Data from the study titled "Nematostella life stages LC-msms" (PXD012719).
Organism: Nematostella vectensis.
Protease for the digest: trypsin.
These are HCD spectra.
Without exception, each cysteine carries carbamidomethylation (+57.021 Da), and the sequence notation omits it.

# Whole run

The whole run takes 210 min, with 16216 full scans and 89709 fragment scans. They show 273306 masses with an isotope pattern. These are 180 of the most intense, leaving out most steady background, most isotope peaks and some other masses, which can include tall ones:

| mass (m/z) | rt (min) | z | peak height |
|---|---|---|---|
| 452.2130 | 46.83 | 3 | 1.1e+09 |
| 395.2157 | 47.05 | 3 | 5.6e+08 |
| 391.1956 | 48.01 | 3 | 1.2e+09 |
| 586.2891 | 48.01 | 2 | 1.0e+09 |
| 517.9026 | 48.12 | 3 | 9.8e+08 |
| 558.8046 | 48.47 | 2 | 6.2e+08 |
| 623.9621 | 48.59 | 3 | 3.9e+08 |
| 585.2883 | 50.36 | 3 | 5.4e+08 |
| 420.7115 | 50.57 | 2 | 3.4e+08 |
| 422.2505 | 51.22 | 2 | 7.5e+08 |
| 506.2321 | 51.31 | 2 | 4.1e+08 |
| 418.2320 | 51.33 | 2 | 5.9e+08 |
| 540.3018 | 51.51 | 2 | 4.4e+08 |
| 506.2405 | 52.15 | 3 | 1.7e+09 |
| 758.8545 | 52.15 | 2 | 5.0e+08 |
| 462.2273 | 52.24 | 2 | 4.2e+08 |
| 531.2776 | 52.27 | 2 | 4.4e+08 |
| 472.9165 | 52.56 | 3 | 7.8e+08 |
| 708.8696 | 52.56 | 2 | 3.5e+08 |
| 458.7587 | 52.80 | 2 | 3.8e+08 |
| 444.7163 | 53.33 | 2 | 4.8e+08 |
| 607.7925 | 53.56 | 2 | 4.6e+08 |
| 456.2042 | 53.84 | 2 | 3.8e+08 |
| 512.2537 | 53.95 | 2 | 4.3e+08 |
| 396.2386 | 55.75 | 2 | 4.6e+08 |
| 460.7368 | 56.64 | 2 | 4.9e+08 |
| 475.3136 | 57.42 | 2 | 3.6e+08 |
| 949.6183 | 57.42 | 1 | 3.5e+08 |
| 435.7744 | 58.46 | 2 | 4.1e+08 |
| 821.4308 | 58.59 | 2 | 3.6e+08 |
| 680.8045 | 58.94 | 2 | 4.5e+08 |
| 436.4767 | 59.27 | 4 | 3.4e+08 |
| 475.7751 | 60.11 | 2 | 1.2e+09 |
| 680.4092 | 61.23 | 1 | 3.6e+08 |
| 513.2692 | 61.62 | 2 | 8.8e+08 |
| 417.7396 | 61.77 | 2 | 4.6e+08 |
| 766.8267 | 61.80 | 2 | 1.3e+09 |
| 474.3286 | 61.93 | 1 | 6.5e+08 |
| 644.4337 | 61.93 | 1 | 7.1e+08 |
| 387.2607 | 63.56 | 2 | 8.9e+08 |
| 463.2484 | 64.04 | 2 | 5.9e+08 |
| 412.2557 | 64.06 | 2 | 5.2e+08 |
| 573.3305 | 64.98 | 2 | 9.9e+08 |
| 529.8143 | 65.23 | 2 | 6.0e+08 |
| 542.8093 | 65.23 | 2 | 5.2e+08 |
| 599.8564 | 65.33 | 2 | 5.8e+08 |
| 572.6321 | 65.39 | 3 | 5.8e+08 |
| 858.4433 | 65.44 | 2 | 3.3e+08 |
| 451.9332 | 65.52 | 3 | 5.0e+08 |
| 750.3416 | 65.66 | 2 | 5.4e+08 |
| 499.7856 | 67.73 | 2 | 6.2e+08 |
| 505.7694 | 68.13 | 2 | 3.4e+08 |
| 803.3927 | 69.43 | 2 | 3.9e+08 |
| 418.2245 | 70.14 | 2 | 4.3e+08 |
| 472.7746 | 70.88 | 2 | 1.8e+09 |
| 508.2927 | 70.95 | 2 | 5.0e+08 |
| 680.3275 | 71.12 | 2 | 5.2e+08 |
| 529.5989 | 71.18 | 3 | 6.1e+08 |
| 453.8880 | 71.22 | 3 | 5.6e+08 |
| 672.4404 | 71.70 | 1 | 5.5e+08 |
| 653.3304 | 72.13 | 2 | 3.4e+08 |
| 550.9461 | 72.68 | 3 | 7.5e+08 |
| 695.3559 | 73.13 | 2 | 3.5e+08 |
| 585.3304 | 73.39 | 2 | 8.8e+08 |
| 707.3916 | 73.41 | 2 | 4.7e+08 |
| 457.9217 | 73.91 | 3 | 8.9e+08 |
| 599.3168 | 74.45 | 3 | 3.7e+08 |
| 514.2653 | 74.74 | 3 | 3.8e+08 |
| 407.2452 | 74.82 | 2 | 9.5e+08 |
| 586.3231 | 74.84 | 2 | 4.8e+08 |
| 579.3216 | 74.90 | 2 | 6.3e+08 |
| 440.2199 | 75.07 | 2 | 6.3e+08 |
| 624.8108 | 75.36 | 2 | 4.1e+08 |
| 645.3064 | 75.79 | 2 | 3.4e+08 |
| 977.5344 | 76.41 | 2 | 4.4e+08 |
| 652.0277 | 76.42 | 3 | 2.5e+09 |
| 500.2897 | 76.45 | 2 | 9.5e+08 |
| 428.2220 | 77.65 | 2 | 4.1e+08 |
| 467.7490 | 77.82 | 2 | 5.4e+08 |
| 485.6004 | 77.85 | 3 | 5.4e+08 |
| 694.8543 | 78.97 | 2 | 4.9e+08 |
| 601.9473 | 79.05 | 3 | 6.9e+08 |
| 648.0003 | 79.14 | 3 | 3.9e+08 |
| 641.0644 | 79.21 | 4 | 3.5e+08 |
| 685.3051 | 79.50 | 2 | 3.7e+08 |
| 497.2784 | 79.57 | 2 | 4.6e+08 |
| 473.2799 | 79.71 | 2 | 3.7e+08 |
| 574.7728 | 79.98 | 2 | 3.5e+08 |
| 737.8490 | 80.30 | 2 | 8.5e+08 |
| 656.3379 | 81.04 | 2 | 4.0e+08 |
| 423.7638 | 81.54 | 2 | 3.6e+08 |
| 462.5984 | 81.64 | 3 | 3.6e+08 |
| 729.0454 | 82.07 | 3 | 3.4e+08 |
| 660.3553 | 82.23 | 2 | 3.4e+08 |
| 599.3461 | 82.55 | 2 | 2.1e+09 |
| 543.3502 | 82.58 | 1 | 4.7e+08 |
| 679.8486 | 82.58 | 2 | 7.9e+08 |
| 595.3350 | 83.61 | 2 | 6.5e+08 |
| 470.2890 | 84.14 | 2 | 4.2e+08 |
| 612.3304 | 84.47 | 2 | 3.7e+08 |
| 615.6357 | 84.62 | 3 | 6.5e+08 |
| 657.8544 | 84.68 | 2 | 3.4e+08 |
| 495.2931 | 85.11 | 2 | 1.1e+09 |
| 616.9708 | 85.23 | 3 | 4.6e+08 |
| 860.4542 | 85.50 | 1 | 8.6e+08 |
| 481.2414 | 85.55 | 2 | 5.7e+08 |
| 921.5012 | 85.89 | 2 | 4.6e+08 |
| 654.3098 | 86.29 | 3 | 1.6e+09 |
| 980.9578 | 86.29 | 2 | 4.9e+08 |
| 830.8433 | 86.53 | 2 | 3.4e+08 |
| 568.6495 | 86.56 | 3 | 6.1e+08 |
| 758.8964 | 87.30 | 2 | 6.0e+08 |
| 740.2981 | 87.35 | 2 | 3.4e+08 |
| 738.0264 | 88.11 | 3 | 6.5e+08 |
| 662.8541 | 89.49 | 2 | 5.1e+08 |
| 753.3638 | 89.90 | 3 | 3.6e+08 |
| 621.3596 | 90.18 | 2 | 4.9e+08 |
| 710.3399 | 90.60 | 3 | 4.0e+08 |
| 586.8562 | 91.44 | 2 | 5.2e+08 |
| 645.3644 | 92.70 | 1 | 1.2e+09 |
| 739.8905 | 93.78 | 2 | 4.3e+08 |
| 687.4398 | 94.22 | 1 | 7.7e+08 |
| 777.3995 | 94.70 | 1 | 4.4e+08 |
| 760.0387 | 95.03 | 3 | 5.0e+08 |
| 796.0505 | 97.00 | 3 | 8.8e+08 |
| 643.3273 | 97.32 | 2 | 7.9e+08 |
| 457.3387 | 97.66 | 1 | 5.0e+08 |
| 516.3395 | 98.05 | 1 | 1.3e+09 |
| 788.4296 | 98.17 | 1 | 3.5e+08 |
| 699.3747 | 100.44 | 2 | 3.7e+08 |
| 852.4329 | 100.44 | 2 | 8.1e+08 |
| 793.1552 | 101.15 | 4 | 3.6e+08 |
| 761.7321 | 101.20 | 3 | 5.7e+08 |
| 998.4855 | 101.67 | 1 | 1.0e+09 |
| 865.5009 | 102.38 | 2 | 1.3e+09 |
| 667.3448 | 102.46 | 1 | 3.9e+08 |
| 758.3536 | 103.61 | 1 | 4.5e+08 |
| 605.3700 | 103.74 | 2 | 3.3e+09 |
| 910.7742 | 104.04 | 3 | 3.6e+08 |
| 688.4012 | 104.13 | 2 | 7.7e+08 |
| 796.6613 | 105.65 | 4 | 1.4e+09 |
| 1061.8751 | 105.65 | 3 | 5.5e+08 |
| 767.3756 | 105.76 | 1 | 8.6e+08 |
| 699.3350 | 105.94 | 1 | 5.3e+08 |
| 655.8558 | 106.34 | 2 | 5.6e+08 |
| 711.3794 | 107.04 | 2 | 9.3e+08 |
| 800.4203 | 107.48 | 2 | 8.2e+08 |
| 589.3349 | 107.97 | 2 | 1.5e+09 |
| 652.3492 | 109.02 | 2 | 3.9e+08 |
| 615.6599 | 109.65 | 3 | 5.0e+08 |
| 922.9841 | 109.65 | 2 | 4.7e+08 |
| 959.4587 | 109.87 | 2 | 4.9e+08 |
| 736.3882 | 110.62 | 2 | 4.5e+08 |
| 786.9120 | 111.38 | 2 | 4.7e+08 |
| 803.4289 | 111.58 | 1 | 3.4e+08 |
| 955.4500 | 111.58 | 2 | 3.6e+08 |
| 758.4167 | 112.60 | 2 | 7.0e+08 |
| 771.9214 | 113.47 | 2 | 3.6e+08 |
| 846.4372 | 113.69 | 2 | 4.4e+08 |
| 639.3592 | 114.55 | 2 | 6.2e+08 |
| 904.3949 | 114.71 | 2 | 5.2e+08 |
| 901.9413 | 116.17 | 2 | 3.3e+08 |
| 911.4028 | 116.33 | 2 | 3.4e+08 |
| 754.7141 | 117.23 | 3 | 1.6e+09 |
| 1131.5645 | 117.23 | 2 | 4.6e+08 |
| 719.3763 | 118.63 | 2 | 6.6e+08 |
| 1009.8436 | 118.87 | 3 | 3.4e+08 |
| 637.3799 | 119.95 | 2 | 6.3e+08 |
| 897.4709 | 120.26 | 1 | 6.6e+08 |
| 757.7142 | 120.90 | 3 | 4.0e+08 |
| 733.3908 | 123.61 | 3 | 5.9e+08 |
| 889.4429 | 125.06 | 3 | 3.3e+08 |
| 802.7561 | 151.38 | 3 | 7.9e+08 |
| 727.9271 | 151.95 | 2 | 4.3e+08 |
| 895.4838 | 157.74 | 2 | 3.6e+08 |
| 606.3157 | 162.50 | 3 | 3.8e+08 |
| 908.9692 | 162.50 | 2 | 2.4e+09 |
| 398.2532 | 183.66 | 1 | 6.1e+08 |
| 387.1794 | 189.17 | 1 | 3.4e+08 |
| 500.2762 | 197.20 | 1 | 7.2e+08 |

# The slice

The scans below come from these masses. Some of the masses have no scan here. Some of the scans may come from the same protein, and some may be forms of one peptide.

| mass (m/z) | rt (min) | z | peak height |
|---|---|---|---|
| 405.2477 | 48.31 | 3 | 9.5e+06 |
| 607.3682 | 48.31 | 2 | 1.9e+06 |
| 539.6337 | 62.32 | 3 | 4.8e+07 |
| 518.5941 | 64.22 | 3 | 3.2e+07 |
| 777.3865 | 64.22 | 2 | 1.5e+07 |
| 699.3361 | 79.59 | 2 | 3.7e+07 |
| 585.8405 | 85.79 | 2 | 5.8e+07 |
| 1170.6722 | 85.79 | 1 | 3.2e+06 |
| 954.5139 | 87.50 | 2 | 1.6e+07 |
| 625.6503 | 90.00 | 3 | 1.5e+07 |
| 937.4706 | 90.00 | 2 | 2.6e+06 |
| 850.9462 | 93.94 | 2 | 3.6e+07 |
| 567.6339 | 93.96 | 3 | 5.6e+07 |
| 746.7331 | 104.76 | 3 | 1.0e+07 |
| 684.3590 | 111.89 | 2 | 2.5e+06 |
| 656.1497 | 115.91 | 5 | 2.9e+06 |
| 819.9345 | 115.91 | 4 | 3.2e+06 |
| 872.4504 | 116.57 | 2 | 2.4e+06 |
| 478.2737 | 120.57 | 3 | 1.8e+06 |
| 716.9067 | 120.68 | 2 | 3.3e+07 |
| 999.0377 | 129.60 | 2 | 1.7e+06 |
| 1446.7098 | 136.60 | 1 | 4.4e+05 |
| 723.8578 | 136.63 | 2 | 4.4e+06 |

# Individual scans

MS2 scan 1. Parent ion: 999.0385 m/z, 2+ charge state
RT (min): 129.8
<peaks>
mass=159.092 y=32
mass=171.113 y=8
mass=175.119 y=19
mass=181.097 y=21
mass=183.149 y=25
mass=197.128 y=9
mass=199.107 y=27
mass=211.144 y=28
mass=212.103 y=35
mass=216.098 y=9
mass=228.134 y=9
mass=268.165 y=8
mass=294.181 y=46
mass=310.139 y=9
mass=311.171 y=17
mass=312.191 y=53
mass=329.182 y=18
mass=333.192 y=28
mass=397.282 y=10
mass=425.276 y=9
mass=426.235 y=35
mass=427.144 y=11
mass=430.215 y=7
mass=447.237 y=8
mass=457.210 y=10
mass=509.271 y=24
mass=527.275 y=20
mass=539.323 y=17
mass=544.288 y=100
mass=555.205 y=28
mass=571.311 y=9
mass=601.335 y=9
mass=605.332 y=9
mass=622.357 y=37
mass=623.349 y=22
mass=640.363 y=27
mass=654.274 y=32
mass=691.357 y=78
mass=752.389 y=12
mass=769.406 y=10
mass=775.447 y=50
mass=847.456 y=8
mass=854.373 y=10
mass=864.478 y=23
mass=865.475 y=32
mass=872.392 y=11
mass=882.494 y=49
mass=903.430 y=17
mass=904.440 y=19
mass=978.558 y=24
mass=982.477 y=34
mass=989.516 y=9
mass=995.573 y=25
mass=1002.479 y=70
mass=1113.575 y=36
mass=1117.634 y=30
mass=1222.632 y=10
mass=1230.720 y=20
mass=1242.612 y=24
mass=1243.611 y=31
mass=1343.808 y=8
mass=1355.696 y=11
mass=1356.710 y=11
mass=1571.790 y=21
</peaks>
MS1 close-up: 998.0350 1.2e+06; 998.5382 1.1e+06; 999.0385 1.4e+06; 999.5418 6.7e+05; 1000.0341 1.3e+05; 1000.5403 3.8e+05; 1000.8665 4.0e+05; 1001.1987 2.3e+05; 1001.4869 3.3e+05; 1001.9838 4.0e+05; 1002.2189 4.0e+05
Proposed sequence: [Gln->pyro-Glu]-QDAEQVLLDKVPGSFLVR, probable
Protein: SH2 domain-containing protein (NEMVEDRAFT_v1g80195, A7RFH8)
Annotation: 175.119 is y1, 775.447 is y7, 1117.634 is y10, 1230.720 is y11, 1343.808 is y12, 427.144 is b4, 555.205 is b5, 654.274 is b6, 1222.632 is b11

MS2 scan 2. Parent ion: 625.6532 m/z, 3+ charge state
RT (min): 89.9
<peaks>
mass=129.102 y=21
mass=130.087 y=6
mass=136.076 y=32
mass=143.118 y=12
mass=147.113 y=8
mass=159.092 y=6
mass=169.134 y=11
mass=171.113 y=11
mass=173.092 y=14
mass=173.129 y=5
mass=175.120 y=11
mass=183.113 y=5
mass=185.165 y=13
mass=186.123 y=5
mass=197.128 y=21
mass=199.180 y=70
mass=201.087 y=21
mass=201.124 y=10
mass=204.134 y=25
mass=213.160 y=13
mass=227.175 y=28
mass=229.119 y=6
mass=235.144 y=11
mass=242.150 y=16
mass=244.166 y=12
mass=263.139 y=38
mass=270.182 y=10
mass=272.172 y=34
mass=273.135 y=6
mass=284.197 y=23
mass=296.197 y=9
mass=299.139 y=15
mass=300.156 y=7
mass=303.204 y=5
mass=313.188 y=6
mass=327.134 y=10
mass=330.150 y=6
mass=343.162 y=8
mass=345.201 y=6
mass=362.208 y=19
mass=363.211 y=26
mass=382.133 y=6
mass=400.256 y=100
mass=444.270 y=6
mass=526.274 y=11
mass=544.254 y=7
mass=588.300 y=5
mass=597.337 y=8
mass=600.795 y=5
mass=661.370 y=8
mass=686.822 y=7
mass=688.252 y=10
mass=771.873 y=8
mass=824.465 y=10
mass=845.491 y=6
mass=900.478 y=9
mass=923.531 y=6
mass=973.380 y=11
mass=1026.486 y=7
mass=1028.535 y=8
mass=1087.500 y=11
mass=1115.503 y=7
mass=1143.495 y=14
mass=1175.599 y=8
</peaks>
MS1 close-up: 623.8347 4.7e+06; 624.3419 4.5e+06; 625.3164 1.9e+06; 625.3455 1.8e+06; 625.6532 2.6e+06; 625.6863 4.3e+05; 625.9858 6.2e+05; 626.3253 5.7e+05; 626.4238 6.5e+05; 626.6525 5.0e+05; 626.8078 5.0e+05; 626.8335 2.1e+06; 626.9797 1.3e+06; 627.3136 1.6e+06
Proposed sequence: AEVVNWFQEEELPKR at M+1, likely
Protein: SH2 domain-containing protein (NEMVEDRAFT_v1g80195, A7RFH8), if the peptide is right
Annotation: 175.120 is y1, 900.478 is y7, 1028.535 is y8, 1175.599 is y9, 588.300 is y9++, 201.087 is b2, 300.156 is b3, 313.188 is y5-NH3++, 173.092 is a2, 159.092 is imm. W

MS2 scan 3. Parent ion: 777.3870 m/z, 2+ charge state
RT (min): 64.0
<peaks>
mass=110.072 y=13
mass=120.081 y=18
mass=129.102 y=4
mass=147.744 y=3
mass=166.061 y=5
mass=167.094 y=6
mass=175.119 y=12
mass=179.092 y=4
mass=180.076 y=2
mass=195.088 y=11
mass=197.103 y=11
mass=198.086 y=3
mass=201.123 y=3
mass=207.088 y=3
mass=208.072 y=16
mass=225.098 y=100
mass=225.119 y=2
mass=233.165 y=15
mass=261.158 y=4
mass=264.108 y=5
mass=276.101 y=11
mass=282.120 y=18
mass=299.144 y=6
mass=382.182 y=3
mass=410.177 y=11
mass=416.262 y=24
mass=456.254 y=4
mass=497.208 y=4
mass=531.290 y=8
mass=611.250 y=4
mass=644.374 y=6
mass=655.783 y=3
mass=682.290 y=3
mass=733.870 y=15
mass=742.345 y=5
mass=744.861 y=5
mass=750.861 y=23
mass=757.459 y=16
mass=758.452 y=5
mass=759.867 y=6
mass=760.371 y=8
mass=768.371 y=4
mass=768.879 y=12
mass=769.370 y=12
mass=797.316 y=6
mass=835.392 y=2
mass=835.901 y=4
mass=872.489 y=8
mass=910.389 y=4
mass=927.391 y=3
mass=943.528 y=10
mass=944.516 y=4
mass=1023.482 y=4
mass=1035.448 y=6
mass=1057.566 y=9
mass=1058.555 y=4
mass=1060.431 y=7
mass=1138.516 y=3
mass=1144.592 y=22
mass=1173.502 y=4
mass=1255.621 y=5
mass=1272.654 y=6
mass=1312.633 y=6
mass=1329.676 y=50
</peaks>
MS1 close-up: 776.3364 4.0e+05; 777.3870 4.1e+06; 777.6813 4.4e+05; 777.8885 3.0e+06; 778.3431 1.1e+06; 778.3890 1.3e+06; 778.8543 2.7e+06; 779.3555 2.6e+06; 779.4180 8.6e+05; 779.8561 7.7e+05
Proposed sequence: SHGQSNADLIDQLR, confident
Protein: Protein-L-isoaspartate(D-aspartate) O-methyltransferase (NEMVEDRAFT_v1g203274, A7RWP0)
Annotation: 175.119 is y1, 416.262 is y3, 531.290 is y4, 644.374 is y5, 757.459 is y6, 872.489 is y7, 943.528 is y8, 1057.566 is y9, 1144.592 is y10, 1272.654 is y11, 1329.676 is y12, 733.870 is y13++, 225.098 is b2, 282.120 is b3, 410.177 is b4, 497.208 is b5, 611.250 is b6, 682.290 is b7, 797.316 is b8, 910.389 is b9, 1023.482 is b10, 1138.516 is b11, 1255.621 is y11-NH3, 1312.633 is y12-NH3, 207.088 is b2-H2O, 264.108 is b3-H2O, 197.103 is a2, 382.182 is a4, 768.371 is p-H2O++, 768.879 is p-NH3++, 167.094 is internal HG-CO, 195.088 is internal HG, 110.072 is imm. H

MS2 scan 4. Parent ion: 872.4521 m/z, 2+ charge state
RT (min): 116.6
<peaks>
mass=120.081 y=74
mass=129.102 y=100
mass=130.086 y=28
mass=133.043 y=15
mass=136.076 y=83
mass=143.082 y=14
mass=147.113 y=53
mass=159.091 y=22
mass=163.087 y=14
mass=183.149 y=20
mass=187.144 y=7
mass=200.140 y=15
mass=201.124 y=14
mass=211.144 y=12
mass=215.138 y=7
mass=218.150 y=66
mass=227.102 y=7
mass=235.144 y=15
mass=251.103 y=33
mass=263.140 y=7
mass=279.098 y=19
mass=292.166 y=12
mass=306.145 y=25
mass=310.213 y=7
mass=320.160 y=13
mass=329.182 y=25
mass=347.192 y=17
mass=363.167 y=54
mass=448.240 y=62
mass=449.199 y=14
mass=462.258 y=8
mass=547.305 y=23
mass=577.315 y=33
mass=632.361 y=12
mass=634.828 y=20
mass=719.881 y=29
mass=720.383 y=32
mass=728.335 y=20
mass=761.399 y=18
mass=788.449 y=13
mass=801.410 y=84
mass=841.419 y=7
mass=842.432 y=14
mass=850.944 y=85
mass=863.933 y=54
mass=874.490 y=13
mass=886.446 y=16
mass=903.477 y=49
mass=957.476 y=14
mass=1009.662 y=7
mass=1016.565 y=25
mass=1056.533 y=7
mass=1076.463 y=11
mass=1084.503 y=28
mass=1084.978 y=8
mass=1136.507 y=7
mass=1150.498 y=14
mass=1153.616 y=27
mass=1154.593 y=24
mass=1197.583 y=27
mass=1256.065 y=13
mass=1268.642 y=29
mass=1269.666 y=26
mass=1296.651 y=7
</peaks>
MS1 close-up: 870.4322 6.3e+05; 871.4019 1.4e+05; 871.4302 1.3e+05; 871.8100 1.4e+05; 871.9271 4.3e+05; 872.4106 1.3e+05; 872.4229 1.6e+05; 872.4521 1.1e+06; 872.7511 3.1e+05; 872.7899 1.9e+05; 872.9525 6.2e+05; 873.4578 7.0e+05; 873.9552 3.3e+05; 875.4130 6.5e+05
Proposed sequence: [Carbamyl]-VYGIDHIDQLVTEAK, probable
Protein: Protein-L-isoaspartate(D-aspartate) O-methyltransferase (NEMVEDRAFT_v1g203274, A7RWP0)
Annotation: 147.113 is y1, 218.150 is y2, 347.192 is y3, 448.240 is y4, 547.305 is y5, 788.449 is y7, 903.477 is y8, 1016.565 is y9, 1153.616 is y10, 577.315 is y10++, 1268.642 is y11, 634.828 is y11++, 719.881 is y13++, 801.410 is y14++, 143.082 is b1, 306.145 is b2, 363.167 is b3, 728.335 is b6, 841.419 is b7, 1084.503 is b9, 1197.583 is b10, 1296.651 is b11, 129.102 is y1-H2O, 130.086 is y1-NH3, 200.140 is y2-H2O, 201.124 is y2-NH3, 329.182 is y3-H2O, 886.446 is y8-NH3, 863.933 is p-NH3++, 449.199 is internal YGID, 136.076 is imm. Y, 720.383 is y13++ isotope

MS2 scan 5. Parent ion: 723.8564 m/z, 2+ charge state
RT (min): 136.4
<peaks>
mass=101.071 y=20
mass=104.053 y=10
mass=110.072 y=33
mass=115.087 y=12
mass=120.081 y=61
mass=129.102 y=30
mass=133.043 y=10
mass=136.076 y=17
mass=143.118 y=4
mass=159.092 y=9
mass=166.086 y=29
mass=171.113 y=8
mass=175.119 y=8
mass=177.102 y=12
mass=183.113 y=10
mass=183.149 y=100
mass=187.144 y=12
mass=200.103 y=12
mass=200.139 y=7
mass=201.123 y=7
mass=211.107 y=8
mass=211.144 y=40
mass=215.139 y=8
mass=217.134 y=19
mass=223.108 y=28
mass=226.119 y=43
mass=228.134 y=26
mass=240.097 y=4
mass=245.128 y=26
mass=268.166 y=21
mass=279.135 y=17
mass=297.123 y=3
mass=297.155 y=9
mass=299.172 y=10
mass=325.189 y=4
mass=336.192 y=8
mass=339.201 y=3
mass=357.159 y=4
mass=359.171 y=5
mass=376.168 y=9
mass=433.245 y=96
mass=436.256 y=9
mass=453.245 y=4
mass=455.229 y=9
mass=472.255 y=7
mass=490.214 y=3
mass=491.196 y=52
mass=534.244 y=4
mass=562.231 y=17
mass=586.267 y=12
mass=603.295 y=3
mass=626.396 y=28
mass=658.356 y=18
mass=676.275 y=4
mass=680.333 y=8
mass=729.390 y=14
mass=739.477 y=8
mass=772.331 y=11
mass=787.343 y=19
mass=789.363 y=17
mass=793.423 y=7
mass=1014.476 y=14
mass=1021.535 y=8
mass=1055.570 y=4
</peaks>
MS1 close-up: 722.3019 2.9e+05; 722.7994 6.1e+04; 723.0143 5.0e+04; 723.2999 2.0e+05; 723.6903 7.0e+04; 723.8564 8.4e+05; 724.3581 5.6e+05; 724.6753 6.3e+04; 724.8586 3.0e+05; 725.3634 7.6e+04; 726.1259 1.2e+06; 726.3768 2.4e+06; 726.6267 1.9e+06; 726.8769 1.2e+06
Proposed sequence: LNPFMDAPQPIGF, confident
Protein: Protein-L-isoaspartate(D-aspartate) O-methyltransferase (NEMVEDRAFT_v1g203274, A7RWP0)
Annotation: 166.086 is y1, 223.108 is y2, 336.192 is y3, 433.245 is y4, 658.356 is y6, 729.390 is y7, 228.134 is b2, 325.189 is b3, 472.255 is b4, 603.295 is b5, 789.363 is b7, 1014.476 is b9, 211.107 is b2-NH3, 455.229 is b4-NH3, 586.267 is b5-NH3, 772.331 is b7-NH3, 200.139 is a2, 268.166 is internal PIG, 297.155 is internal APQ, 339.201 is internal QPI, 359.171 is internal NPF, 376.168 is internal PFM, 436.256 is internal PQPI, 490.214 is internal NPFM, 491.196 is internal PFMD, 562.231 is internal PFMDA, 101.071 is imm. Q, 104.053 is imm. M, 120.081 is imm. F

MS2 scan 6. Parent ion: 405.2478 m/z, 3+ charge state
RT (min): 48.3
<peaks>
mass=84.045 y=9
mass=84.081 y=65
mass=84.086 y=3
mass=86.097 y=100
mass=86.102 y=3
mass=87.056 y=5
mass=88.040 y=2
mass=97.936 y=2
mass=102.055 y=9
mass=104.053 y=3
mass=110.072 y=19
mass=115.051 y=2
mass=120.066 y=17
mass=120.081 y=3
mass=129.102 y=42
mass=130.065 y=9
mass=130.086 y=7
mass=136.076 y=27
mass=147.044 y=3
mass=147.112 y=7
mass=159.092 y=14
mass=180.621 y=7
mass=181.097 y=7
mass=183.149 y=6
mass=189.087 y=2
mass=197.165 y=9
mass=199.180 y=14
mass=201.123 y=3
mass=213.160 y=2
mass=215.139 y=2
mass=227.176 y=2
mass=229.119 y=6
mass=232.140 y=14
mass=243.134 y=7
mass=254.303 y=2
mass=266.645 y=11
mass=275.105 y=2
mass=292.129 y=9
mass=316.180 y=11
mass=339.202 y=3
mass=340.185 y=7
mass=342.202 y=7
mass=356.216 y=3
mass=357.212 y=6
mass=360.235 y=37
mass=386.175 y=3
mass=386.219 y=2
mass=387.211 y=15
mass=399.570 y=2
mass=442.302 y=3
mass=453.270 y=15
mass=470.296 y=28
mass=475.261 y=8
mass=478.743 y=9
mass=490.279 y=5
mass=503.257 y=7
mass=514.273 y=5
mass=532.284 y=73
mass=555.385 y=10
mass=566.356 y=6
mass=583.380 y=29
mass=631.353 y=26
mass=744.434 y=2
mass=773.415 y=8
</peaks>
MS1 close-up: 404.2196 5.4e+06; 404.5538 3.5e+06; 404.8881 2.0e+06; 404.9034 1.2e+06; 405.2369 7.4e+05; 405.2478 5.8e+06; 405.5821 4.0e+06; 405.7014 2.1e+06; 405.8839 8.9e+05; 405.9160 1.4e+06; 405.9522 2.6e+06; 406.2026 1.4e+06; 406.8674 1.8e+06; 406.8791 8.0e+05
Proposed sequence: KVELIVGDGRK, confident
Protein: Protein-L-isoaspartate(D-aspartate) O-methyltransferase (NEMVEDRAFT_v1g203274, A7RWP0)
Annotation: 147.112 is y1, 360.235 is y3, 180.621 is y3++, 475.261 is y4, 532.284 is y5, 266.645 is y5++, 631.353 is y6, 316.180 is y6++, 744.434 is y7, 357.212 is b3, 470.296 is b4, 583.380 is b5, 129.102 is y1-H2O, 130.086 is y1-NH3, 514.273 is y5-H2O, 339.202 is b3-H2O, 340.185 is b3-NH3, 453.270 is b4-NH3, 566.356 is b5-NH3, 442.302 is a4, 555.385 is a5, 399.570 is p-NH3+++, 199.180 is internal LI-CO, 201.123 is internal VE-CO, 213.160 is internal IV, 215.139 is internal EL-CO, 227.176 is internal LI, 229.119 is internal VE, 243.134 is internal EL, 342.202 is internal VEL, 356.216 is internal ELI, 386.175 is internal GDGR, 84.045 is imm. E-H2O, 84.081 is imm. K-NH3, 86.097 is imm. L/I, 88.040 is imm. D, 102.055 is imm. E

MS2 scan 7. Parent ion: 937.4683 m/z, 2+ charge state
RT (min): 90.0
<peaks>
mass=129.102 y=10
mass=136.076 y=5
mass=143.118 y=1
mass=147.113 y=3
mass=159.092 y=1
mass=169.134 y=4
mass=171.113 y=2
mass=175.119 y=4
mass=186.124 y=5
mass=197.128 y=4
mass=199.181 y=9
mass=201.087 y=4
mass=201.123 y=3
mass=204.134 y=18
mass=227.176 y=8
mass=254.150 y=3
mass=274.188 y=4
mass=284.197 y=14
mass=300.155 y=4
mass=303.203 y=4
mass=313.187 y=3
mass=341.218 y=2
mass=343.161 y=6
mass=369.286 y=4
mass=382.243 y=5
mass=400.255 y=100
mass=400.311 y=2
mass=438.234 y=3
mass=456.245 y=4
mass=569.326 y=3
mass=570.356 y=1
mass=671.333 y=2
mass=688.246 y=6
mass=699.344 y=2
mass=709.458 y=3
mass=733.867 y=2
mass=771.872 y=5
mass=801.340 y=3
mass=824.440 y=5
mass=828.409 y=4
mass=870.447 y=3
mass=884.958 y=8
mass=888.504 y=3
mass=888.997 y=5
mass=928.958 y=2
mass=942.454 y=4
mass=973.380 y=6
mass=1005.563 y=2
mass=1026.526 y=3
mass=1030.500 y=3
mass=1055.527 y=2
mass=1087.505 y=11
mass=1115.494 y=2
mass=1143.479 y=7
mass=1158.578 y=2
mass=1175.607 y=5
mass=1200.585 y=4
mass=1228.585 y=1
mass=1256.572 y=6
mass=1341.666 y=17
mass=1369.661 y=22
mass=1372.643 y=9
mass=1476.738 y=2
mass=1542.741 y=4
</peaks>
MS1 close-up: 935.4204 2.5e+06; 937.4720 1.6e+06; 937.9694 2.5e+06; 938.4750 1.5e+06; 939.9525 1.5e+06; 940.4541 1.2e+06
Proposed sequence: AEVVNWFQEEELPKR, unlikely
Protein: SH2 domain-containing protein (NEMVEDRAFT_v1g80195, A7RFH8), if the peptide is right
Annotation: 175.119 is y1, 1175.607 is y9, 201.087 is b2, 300.155 is b3, 699.344 is b6, 1158.578 is y9-NH3, 828.409 is b7-H2O, 928.958 is p-NH3++, 159.092 is imm. W

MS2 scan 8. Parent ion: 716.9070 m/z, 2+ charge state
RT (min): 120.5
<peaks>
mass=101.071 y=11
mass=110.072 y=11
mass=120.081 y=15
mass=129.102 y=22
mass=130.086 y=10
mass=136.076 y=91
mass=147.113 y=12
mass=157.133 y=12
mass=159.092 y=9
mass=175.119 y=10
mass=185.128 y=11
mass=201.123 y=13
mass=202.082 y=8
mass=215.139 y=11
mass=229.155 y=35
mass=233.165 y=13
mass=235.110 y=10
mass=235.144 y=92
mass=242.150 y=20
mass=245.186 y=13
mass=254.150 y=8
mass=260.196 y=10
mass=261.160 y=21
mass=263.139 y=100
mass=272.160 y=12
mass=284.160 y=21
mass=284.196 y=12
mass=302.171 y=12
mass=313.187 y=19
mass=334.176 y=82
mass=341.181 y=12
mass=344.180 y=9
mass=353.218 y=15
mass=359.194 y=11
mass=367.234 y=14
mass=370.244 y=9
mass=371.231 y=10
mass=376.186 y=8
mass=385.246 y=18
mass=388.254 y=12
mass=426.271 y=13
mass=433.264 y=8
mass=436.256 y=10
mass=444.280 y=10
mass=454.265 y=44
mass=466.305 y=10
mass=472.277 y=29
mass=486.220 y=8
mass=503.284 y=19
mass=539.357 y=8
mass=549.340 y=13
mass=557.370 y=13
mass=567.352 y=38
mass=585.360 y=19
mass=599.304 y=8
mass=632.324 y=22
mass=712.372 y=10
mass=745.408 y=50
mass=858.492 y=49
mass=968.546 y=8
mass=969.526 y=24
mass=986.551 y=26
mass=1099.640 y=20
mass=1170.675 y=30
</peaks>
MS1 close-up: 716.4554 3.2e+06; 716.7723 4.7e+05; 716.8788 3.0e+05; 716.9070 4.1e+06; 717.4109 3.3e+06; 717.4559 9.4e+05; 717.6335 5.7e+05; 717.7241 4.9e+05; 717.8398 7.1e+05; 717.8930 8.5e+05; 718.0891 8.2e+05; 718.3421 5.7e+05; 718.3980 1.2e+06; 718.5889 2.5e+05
Proposed sequence: VYALQILEDQLK, confident
Protein: Protein-L-isoaspartate(D-aspartate) O-methyltransferase (NEMVEDRAFT_v1g203274, A7RWP0)
Annotation: 147.113 is y1, 260.196 is y2, 388.254 is y3, 503.284 is y4, 632.324 is y5, 745.408 is y6, 858.492 is y7, 986.551 is y8, 1099.640 is y9, 1170.675 is y10, 263.139 is b2, 334.176 is b3, 129.102 is y1-H2O, 130.086 is y1-NH3, 370.244 is y3-H2O, 371.231 is y3-NH3, 968.546 is y8-H2O, 969.526 is y8-NH3, 235.144 is a2, 157.133 is internal AL-CO, 185.128 is internal AL, 235.110 is internal YA, 242.150 is internal LQ, 313.187 is internal ALQ, 426.271 is internal ALQI, 486.220 is internal LEDQ, 101.071 is imm. Q, 136.076 is imm. Y

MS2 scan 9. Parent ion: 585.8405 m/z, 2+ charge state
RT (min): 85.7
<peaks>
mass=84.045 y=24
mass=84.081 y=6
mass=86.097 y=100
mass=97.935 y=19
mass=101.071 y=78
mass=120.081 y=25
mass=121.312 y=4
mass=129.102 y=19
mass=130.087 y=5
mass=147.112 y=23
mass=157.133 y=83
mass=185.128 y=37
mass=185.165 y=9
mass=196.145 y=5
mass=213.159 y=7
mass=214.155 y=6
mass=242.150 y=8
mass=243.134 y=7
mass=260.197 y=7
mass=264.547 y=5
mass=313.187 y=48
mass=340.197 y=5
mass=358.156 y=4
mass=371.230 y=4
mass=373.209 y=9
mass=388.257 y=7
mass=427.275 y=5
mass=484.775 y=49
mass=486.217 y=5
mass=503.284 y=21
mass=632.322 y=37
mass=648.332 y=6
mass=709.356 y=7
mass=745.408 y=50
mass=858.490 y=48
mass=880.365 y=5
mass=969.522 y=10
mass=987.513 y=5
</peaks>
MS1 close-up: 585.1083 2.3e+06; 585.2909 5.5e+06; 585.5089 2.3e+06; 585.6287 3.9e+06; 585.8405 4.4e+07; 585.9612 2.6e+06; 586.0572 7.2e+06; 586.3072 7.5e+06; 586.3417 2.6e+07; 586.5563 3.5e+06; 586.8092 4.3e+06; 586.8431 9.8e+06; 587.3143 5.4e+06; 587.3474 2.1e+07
Against scan 8, this peptide measures about 262.13 Da lighter. Recurring here: scan 8's y1, y2, y3, y4, y5, y6 and y7.
Proposed sequence: ALQILEDQLK, confident
Protein: Protein-L-isoaspartate(D-aspartate) O-methyltransferase (NEMVEDRAFT_v1g203274, A7RWP0)
Annotation: 147.112 is y1, 260.197 is y2, 388.257 is y3, 503.284 is y4, 632.322 is y5, 745.408 is y6, 373.209 is y6++, 858.490 is y7, 185.128 is b2, 313.187 is b3, 129.102 is y1-H2O, 130.087 is y1-NH3, 371.230 is y3-NH3, 969.522 is y8-NH3, 484.775 is y8-H2O++, 157.133 is a2, 214.155 is internal LQ-CO, 242.150 is internal LQ, 243.134 is internal LE, 486.217 is internal LEDQ, 84.045 is imm. E-H2O, 84.081 is imm. K-NH3, 86.097 is imm. L/I, 101.071 is imm. Q

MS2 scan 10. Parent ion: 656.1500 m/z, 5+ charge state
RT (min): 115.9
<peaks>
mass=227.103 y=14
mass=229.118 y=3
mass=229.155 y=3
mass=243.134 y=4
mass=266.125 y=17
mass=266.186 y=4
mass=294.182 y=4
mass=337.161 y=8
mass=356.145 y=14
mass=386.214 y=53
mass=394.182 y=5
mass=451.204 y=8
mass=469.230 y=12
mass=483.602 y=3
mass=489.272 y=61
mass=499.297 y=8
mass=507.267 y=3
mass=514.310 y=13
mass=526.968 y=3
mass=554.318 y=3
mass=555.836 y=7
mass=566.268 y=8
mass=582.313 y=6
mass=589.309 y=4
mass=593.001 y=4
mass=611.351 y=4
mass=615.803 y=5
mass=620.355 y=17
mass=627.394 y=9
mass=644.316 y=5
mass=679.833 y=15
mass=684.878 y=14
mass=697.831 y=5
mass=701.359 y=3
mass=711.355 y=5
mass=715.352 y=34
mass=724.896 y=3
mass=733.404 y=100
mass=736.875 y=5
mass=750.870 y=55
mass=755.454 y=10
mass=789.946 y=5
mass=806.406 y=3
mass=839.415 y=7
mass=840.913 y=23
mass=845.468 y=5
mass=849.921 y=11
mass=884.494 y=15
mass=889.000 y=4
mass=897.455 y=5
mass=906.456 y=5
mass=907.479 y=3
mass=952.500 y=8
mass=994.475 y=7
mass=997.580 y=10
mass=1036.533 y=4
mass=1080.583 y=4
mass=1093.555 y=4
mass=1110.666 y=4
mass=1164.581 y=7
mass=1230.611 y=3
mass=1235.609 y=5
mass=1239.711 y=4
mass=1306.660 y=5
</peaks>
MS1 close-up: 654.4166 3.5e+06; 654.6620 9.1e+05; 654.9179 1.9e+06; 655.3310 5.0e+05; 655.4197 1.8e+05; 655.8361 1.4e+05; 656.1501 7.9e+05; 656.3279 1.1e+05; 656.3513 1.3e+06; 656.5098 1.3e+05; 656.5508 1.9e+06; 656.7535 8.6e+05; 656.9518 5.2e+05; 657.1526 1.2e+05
Proposed sequence: GHAAGGPFDAIHVGAAAPTLPEELLEQLKPGGR, confident
Protein: Protein-L-isoaspartate(D-aspartate) O-methyltransferase (NEMVEDRAFT_v1g203274, A7RWP0)
Annotation: 386.214 is y4, 514.310 is y5, 627.394 is y6, 755.454 is y7, 884.494 is y8, 997.580 is y9, 499.297 is y9++, 1110.666 is y10, 555.836 is y10++, 1239.711 is y11, 620.355 is y11++, 684.878 is y12++, 733.404 is y13++, 489.272 is y13+++, 789.946 is y14++, 526.968 is y14+++, 889.000 is y16++, 593.001 is y16+++, 266.125 is b3, 337.161 is b4, 394.182 is b5, 451.204 is b6, 994.475 is b11, 566.268 is b12++, 1230.611 is b13, 615.803 is b13++, 644.316 is b14++, 679.833 is b15++, 715.352 is b16++, 750.870 is b17++, 849.921 is b19++, 906.456 is b20++, 611.351 is y11-H2O++, 724.896 is y13-NH3++, 840.913 is b19-H2O++, 897.455 is b20-H2O++, 227.103 is internal PE, 243.134 is internal EL, 356.145 is internal PEE, 469.230 is internal LPEE, 582.313 is internal PEELL, 711.355 is internal PEELLE

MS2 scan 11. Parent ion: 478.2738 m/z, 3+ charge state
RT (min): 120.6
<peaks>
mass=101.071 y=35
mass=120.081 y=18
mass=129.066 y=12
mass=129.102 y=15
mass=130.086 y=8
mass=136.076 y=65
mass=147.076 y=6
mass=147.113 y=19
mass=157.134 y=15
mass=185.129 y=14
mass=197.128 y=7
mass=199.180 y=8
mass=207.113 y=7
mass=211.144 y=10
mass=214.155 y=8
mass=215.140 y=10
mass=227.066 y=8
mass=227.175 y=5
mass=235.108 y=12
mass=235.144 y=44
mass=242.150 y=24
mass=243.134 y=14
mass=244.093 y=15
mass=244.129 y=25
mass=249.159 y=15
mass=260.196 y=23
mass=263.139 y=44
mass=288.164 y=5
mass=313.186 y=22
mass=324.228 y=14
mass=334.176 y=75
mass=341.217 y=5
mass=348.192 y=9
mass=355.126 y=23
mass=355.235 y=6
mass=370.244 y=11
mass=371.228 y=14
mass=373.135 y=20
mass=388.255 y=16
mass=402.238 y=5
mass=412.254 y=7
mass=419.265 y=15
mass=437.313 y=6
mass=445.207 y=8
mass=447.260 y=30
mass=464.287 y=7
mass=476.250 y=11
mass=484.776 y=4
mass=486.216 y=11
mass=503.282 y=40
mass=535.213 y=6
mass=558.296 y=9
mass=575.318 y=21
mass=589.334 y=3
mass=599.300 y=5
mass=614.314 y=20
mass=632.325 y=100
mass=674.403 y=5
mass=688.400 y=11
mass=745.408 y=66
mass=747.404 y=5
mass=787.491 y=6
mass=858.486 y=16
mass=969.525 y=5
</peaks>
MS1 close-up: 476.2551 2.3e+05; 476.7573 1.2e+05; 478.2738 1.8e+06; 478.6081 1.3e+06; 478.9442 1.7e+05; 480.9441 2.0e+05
Same neutral mass as scan 8, at another charge and at about the same time. The peaks in common include that scan's b3, y1, y2, y3, y4, y5, y6 and y7.
Proposed sequence: VYALQILEDQLK, confident
Protein: Protein-L-isoaspartate(D-aspartate) O-methyltransferase (NEMVEDRAFT_v1g203274, A7RWP0)
Annotation: 147.113 is y1, 260.196 is y2, 388.255 is y3, 503.282 is y4, 632.325 is y5, 745.408 is y6, 858.486 is y7, 263.139 is b2, 334.176 is b3, 447.260 is b4, 575.318 is b5, 688.400 is b6, 129.102 is y1-H2O, 130.086 is y1-NH3, 370.244 is y3-H2O, 371.228 is y3-NH3, 614.314 is y5-H2O, 969.525 is y8-NH3, 484.776 is y8-H2O++, 558.296 is b5-NH3, 235.144 is a2, 419.265 is a4, 157.134 is internal AL-CO, 185.129 is internal AL, 199.180 is internal IL-CO, 207.113 is internal YA-CO, 214.155 is internal LQ-CO, 215.140 is internal LE-CO, 227.175 is internal IL, 235.108 is internal YA, 242.150 is internal LQ, 243.134 is internal LE, 244.093 is internal DQ, 313.186 is internal ALQ, 348.192 is internal YAL, 355.126 is internal EDQ-H2O, 355.235 is internal LQI, 373.135 is internal EDQ, 476.250 is internal YALQ, 486.216 is internal LEDQ, 101.071 is imm. Q, 136.076 is imm. Y

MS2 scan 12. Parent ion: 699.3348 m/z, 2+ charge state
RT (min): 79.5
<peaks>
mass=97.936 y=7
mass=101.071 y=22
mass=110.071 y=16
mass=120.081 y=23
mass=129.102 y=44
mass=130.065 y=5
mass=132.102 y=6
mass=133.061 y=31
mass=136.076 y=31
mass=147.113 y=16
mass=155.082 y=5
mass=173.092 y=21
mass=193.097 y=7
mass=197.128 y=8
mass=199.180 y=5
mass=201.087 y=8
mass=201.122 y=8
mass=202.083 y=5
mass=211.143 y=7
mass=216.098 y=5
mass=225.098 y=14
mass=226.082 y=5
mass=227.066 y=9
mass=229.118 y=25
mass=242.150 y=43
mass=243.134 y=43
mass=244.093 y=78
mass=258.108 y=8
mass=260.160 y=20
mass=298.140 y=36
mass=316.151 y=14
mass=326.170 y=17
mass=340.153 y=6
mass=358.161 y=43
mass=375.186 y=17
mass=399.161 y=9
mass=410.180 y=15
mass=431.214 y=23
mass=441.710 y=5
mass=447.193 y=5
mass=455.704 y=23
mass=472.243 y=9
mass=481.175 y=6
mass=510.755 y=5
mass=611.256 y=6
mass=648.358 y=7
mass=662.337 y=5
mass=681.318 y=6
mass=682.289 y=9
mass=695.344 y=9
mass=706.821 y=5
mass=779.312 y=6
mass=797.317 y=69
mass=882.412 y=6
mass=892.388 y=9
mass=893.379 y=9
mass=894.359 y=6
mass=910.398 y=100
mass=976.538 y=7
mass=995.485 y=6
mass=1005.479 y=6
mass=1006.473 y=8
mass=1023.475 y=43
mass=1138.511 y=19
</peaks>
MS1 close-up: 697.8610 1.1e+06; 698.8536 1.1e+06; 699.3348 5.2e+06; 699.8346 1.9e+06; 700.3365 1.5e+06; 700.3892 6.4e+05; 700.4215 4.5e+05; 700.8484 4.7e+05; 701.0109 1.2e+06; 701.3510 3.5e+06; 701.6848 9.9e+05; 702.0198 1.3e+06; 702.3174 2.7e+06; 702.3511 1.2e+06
Relative to scan 3, this peptide measures about 156.10 Da lighter. The peaks in common include that scan's b2, b4, b6, b7, b8, b9, b10 and b11. Moved by the same mass: that scan's y3 to 260.160 (y2 here), y4 to 375.186 (y3 here).
Proposed sequence: SHGQSNADLIDQL, confident
Protein: Protein-L-isoaspartate(D-aspartate) O-methyltransferase (NEMVEDRAFT_v1g203274, A7RWP0)
Annotation: 132.102 is y1, 260.160 is y2, 375.186 is y3, 225.098 is b2, 410.180 is b4, 611.256 is b6, 682.289 is b7, 797.317 is b8, 399.161 is b8++, 910.398 is b9, 455.704 is b9++, 1023.475 is b10, 1138.511 is b11, 242.150 is y2-H2O, 243.134 is y2-NH3, 358.161 is y3-NH3, 779.312 is b8-H2O, 892.388 is b9-H2O, 893.379 is b9-NH3, 447.193 is b9-NH3++, 1005.479 is b10-H2O, 995.485 is a10, 201.122 is internal DL-CO, 202.083 is internal SN, 216.098 is internal QS, 229.118 is internal DL, 244.093 is internal DQ, 101.071 is imm. Q, 110.071 is imm. H

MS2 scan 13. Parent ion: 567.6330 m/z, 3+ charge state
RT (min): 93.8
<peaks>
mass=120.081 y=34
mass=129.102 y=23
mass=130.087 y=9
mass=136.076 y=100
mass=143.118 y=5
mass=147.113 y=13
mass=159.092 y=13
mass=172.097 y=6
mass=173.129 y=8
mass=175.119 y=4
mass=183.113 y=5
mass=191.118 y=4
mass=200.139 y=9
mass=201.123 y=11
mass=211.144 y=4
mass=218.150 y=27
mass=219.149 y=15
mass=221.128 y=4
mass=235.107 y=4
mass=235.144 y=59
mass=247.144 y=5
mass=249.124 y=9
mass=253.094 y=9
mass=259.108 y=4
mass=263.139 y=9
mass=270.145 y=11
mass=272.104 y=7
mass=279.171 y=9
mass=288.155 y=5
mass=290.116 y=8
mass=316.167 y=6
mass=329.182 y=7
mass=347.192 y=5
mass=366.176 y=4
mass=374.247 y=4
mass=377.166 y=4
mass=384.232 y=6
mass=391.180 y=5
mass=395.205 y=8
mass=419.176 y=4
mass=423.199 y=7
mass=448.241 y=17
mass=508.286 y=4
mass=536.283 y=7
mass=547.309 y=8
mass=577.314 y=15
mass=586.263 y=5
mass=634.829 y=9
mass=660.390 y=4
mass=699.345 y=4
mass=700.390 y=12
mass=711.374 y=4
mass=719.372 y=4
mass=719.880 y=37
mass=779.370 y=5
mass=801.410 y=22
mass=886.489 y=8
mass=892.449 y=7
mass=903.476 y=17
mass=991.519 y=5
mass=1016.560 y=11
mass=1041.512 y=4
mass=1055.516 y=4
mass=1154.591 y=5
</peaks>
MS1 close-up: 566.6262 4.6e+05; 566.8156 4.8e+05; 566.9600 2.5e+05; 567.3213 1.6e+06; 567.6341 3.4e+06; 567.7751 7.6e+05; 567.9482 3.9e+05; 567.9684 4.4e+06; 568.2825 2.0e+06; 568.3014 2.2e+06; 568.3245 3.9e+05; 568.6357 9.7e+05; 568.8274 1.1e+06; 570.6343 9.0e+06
Against scan 4, the neutral mass is about 43.01 Da lighter. Recurring here: that scan's y4, y5, y8, y9, y10++, y11++, y13++ and y14++. Moved by the same mass: scan 4's b2 to 263.139, b10 to 1154.591.
Proposed sequence: VYGIDHIDQLVTEAK, confident
Protein: Protein-L-isoaspartate(D-aspartate) O-methyltransferase (NEMVEDRAFT_v1g203274, A7RWP0)
Annotation: 147.113 is y1, 218.150 is y2, 347.192 is y3, 448.241 is y4, 547.309 is y5, 660.390 is y6, 903.476 is y8, 1016.560 is y9, 577.314 is y10++, 634.829 is y11++, 719.880 is y13++, 801.410 is y14++, 263.139 is b2, 1154.591 is b10, 129.102 is y1-H2O, 130.087 is y1-NH3, 200.139 is y2-H2O, 201.123 is y2-NH3, 329.182 is y3-H2O, 235.144 is a2, 253.094 is internal DH, 366.176 is internal IDH, 423.199 is internal GIDH, 136.076 is imm. Y

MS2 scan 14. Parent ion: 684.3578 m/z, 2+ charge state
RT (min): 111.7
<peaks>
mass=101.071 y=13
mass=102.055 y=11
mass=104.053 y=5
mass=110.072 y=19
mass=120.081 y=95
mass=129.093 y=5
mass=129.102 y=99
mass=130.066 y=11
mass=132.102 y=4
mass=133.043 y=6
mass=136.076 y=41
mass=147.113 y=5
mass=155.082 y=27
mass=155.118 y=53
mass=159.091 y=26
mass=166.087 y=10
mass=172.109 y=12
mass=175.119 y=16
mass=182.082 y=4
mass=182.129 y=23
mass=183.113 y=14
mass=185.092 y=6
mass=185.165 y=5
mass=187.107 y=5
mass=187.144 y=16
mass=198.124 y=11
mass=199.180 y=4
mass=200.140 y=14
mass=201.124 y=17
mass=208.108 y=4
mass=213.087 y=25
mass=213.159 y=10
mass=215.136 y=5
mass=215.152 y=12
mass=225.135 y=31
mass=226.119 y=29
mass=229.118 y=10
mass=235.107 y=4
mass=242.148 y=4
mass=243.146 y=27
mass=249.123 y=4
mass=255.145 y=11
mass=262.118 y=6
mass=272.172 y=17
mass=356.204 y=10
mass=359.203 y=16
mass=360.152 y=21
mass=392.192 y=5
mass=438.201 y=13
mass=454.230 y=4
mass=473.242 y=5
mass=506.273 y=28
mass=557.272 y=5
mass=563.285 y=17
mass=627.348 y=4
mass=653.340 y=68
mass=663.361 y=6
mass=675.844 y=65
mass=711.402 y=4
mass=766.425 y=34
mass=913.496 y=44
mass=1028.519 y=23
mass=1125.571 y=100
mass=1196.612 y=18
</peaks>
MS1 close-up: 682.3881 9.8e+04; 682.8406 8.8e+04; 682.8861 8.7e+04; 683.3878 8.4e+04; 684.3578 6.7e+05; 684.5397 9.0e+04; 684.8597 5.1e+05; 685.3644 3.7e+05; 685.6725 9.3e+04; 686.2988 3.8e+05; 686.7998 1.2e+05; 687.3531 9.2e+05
Proposed sequence: unknown

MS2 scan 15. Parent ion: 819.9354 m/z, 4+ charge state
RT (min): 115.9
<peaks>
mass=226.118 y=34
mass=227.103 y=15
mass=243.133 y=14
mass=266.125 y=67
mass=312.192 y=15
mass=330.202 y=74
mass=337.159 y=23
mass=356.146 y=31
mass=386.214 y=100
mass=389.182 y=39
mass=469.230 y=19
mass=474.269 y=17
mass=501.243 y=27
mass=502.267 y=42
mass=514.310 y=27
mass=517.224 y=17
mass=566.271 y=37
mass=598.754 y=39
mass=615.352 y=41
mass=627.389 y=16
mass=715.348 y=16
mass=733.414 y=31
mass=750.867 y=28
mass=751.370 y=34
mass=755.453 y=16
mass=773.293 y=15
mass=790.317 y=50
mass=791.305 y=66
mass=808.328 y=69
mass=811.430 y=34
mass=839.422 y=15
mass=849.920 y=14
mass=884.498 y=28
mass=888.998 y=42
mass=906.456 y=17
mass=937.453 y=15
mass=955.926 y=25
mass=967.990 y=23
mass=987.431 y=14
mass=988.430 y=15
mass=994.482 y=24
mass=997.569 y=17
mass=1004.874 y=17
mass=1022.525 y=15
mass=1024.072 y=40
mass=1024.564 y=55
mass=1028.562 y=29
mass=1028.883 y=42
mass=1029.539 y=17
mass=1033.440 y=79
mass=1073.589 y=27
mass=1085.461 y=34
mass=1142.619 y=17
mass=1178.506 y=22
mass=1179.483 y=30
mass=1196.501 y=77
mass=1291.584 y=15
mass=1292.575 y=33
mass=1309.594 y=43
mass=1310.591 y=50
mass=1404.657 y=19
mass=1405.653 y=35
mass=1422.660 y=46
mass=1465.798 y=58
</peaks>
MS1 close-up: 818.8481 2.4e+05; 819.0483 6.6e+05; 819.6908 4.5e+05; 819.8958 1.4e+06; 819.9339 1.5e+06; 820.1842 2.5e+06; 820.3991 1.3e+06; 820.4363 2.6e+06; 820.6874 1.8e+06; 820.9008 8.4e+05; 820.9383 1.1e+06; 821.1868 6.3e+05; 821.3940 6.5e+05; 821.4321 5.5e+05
The same neutral mass as scan 10, in a different charge state and at about the same time. Shared peaks include scan 10's y4, y5, y6, y7, y8, y9, y13++ and y16++.
Proposed sequence: GHAAGGPFDAIHVGAAAPTLPEELLEQLKPGGR, probable
Protein: Protein-L-isoaspartate(D-aspartate) O-methyltransferase (NEMVEDRAFT_v1g203274, A7RWP0)
Annotation: 386.214 is y4, 514.310 is y5, 627.389 is y6, 755.453 is y7, 884.498 is y8, 997.569 is y9, 1465.798 is y13, 733.414 is y13++, 888.998 is y16++, 1024.072 is y20++, 1073.589 is y21++, 266.125 is b3, 337.159 is b4, 994.482 is b11, 566.271 is b12++, 715.348 is b16++, 750.867 is b17++, 849.920 is b19++, 906.456 is b20++, 312.192 is internal PTL, 356.146 is internal PEE, 469.230 is internal LPEE, 751.370 is b17++ isotope

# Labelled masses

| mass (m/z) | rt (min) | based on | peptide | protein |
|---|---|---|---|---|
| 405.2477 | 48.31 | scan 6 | KVELIVGDGRK | Protein-L-isoaspartate(D-aspartate) O-methyltransferase (A7RWP0) |
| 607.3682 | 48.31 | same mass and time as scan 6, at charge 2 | KVELIVGDGRK | Protein-L-isoaspartate(D-aspartate) O-methyltransferase (A7RWP0) |
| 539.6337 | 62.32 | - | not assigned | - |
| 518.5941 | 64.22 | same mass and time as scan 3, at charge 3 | SHGQSNADLIDQLR | Protein-L-isoaspartate(D-aspartate) O-methyltransferase (A7RWP0) |
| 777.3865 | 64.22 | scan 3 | SHGQSNADLIDQLR | Protein-L-isoaspartate(D-aspartate) O-methyltransferase (A7RWP0) |
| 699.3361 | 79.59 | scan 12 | SHGQSNADLIDQL | Protein-L-isoaspartate(D-aspartate) O-methyltransferase (A7RWP0) |
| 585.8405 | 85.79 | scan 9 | ALQILEDQLK | Protein-L-isoaspartate(D-aspartate) O-methyltransferase (A7RWP0) |
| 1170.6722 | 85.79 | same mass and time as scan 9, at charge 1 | ALQILEDQLK | Protein-L-isoaspartate(D-aspartate) O-methyltransferase (A7RWP0) |
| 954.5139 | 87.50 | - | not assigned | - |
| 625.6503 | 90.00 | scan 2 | AEVVNWFQEEELPKR at M+1 (uncertain) | SH2 domain-containing protein (A7RFH8), if the peptide is right |
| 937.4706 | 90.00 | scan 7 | AEVVNWFQEEELPKR (only a guess) | SH2 domain-containing protein (A7RFH8), if the peptide is right |
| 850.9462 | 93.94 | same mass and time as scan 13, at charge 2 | VYGIDHIDQLVTEAK | Protein-L-isoaspartate(D-aspartate) O-methyltransferase (A7RWP0) |
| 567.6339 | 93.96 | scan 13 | VYGIDHIDQLVTEAK | Protein-L-isoaspartate(D-aspartate) O-methyltransferase (A7RWP0) |
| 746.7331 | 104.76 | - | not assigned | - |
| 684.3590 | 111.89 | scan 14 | not assigned | - |
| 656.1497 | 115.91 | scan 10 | GHAAGGPFDAIHVGAAAPTLPEELLEQLKPGGR | Protein-L-isoaspartate(D-aspartate) O-methyltransferase (A7RWP0) |
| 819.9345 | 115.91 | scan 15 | GHAAGGPFDAIHVGAAAPTLPEELLEQLKPGGR | Protein-L-isoaspartate(D-aspartate) O-methyltransferase (A7RWP0) |
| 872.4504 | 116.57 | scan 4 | [Carbamyl]-VYGIDHIDQLVTEAK | Protein-L-isoaspartate(D-aspartate) O-methyltransferase (A7RWP0) |
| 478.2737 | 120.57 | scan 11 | VYALQILEDQLK | Protein-L-isoaspartate(D-aspartate) O-methyltransferase (A7RWP0) |
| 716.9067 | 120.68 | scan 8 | VYALQILEDQLK | Protein-L-isoaspartate(D-aspartate) O-methyltransferase (A7RWP0) |
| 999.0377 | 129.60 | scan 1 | [Gln->pyro-Glu]-QDAEQVLLDKVPGSFLVR | SH2 domain-containing protein (A7RFH8) |
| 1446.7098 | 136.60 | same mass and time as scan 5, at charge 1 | LNPFMDAPQPIGF | Protein-L-isoaspartate(D-aspartate) O-methyltransferase (A7RWP0) |
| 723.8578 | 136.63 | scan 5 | LNPFMDAPQPIGF | Protein-L-isoaspartate(D-aspartate) O-methyltransferase (A7RWP0) |

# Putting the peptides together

- Scans 3, 4, 5, 6, 8, 9, 10, 11, 12, 13 and 15: 8 peptides of Protein-L-isoaspartate(D-aspartate) O-methyltransferase (NEMVEDRAFT_v1g203274, A7RWP0). These scans cover residues 5-18, 43-55, 66-77, 106-120 and 135-178 of its 200 residues.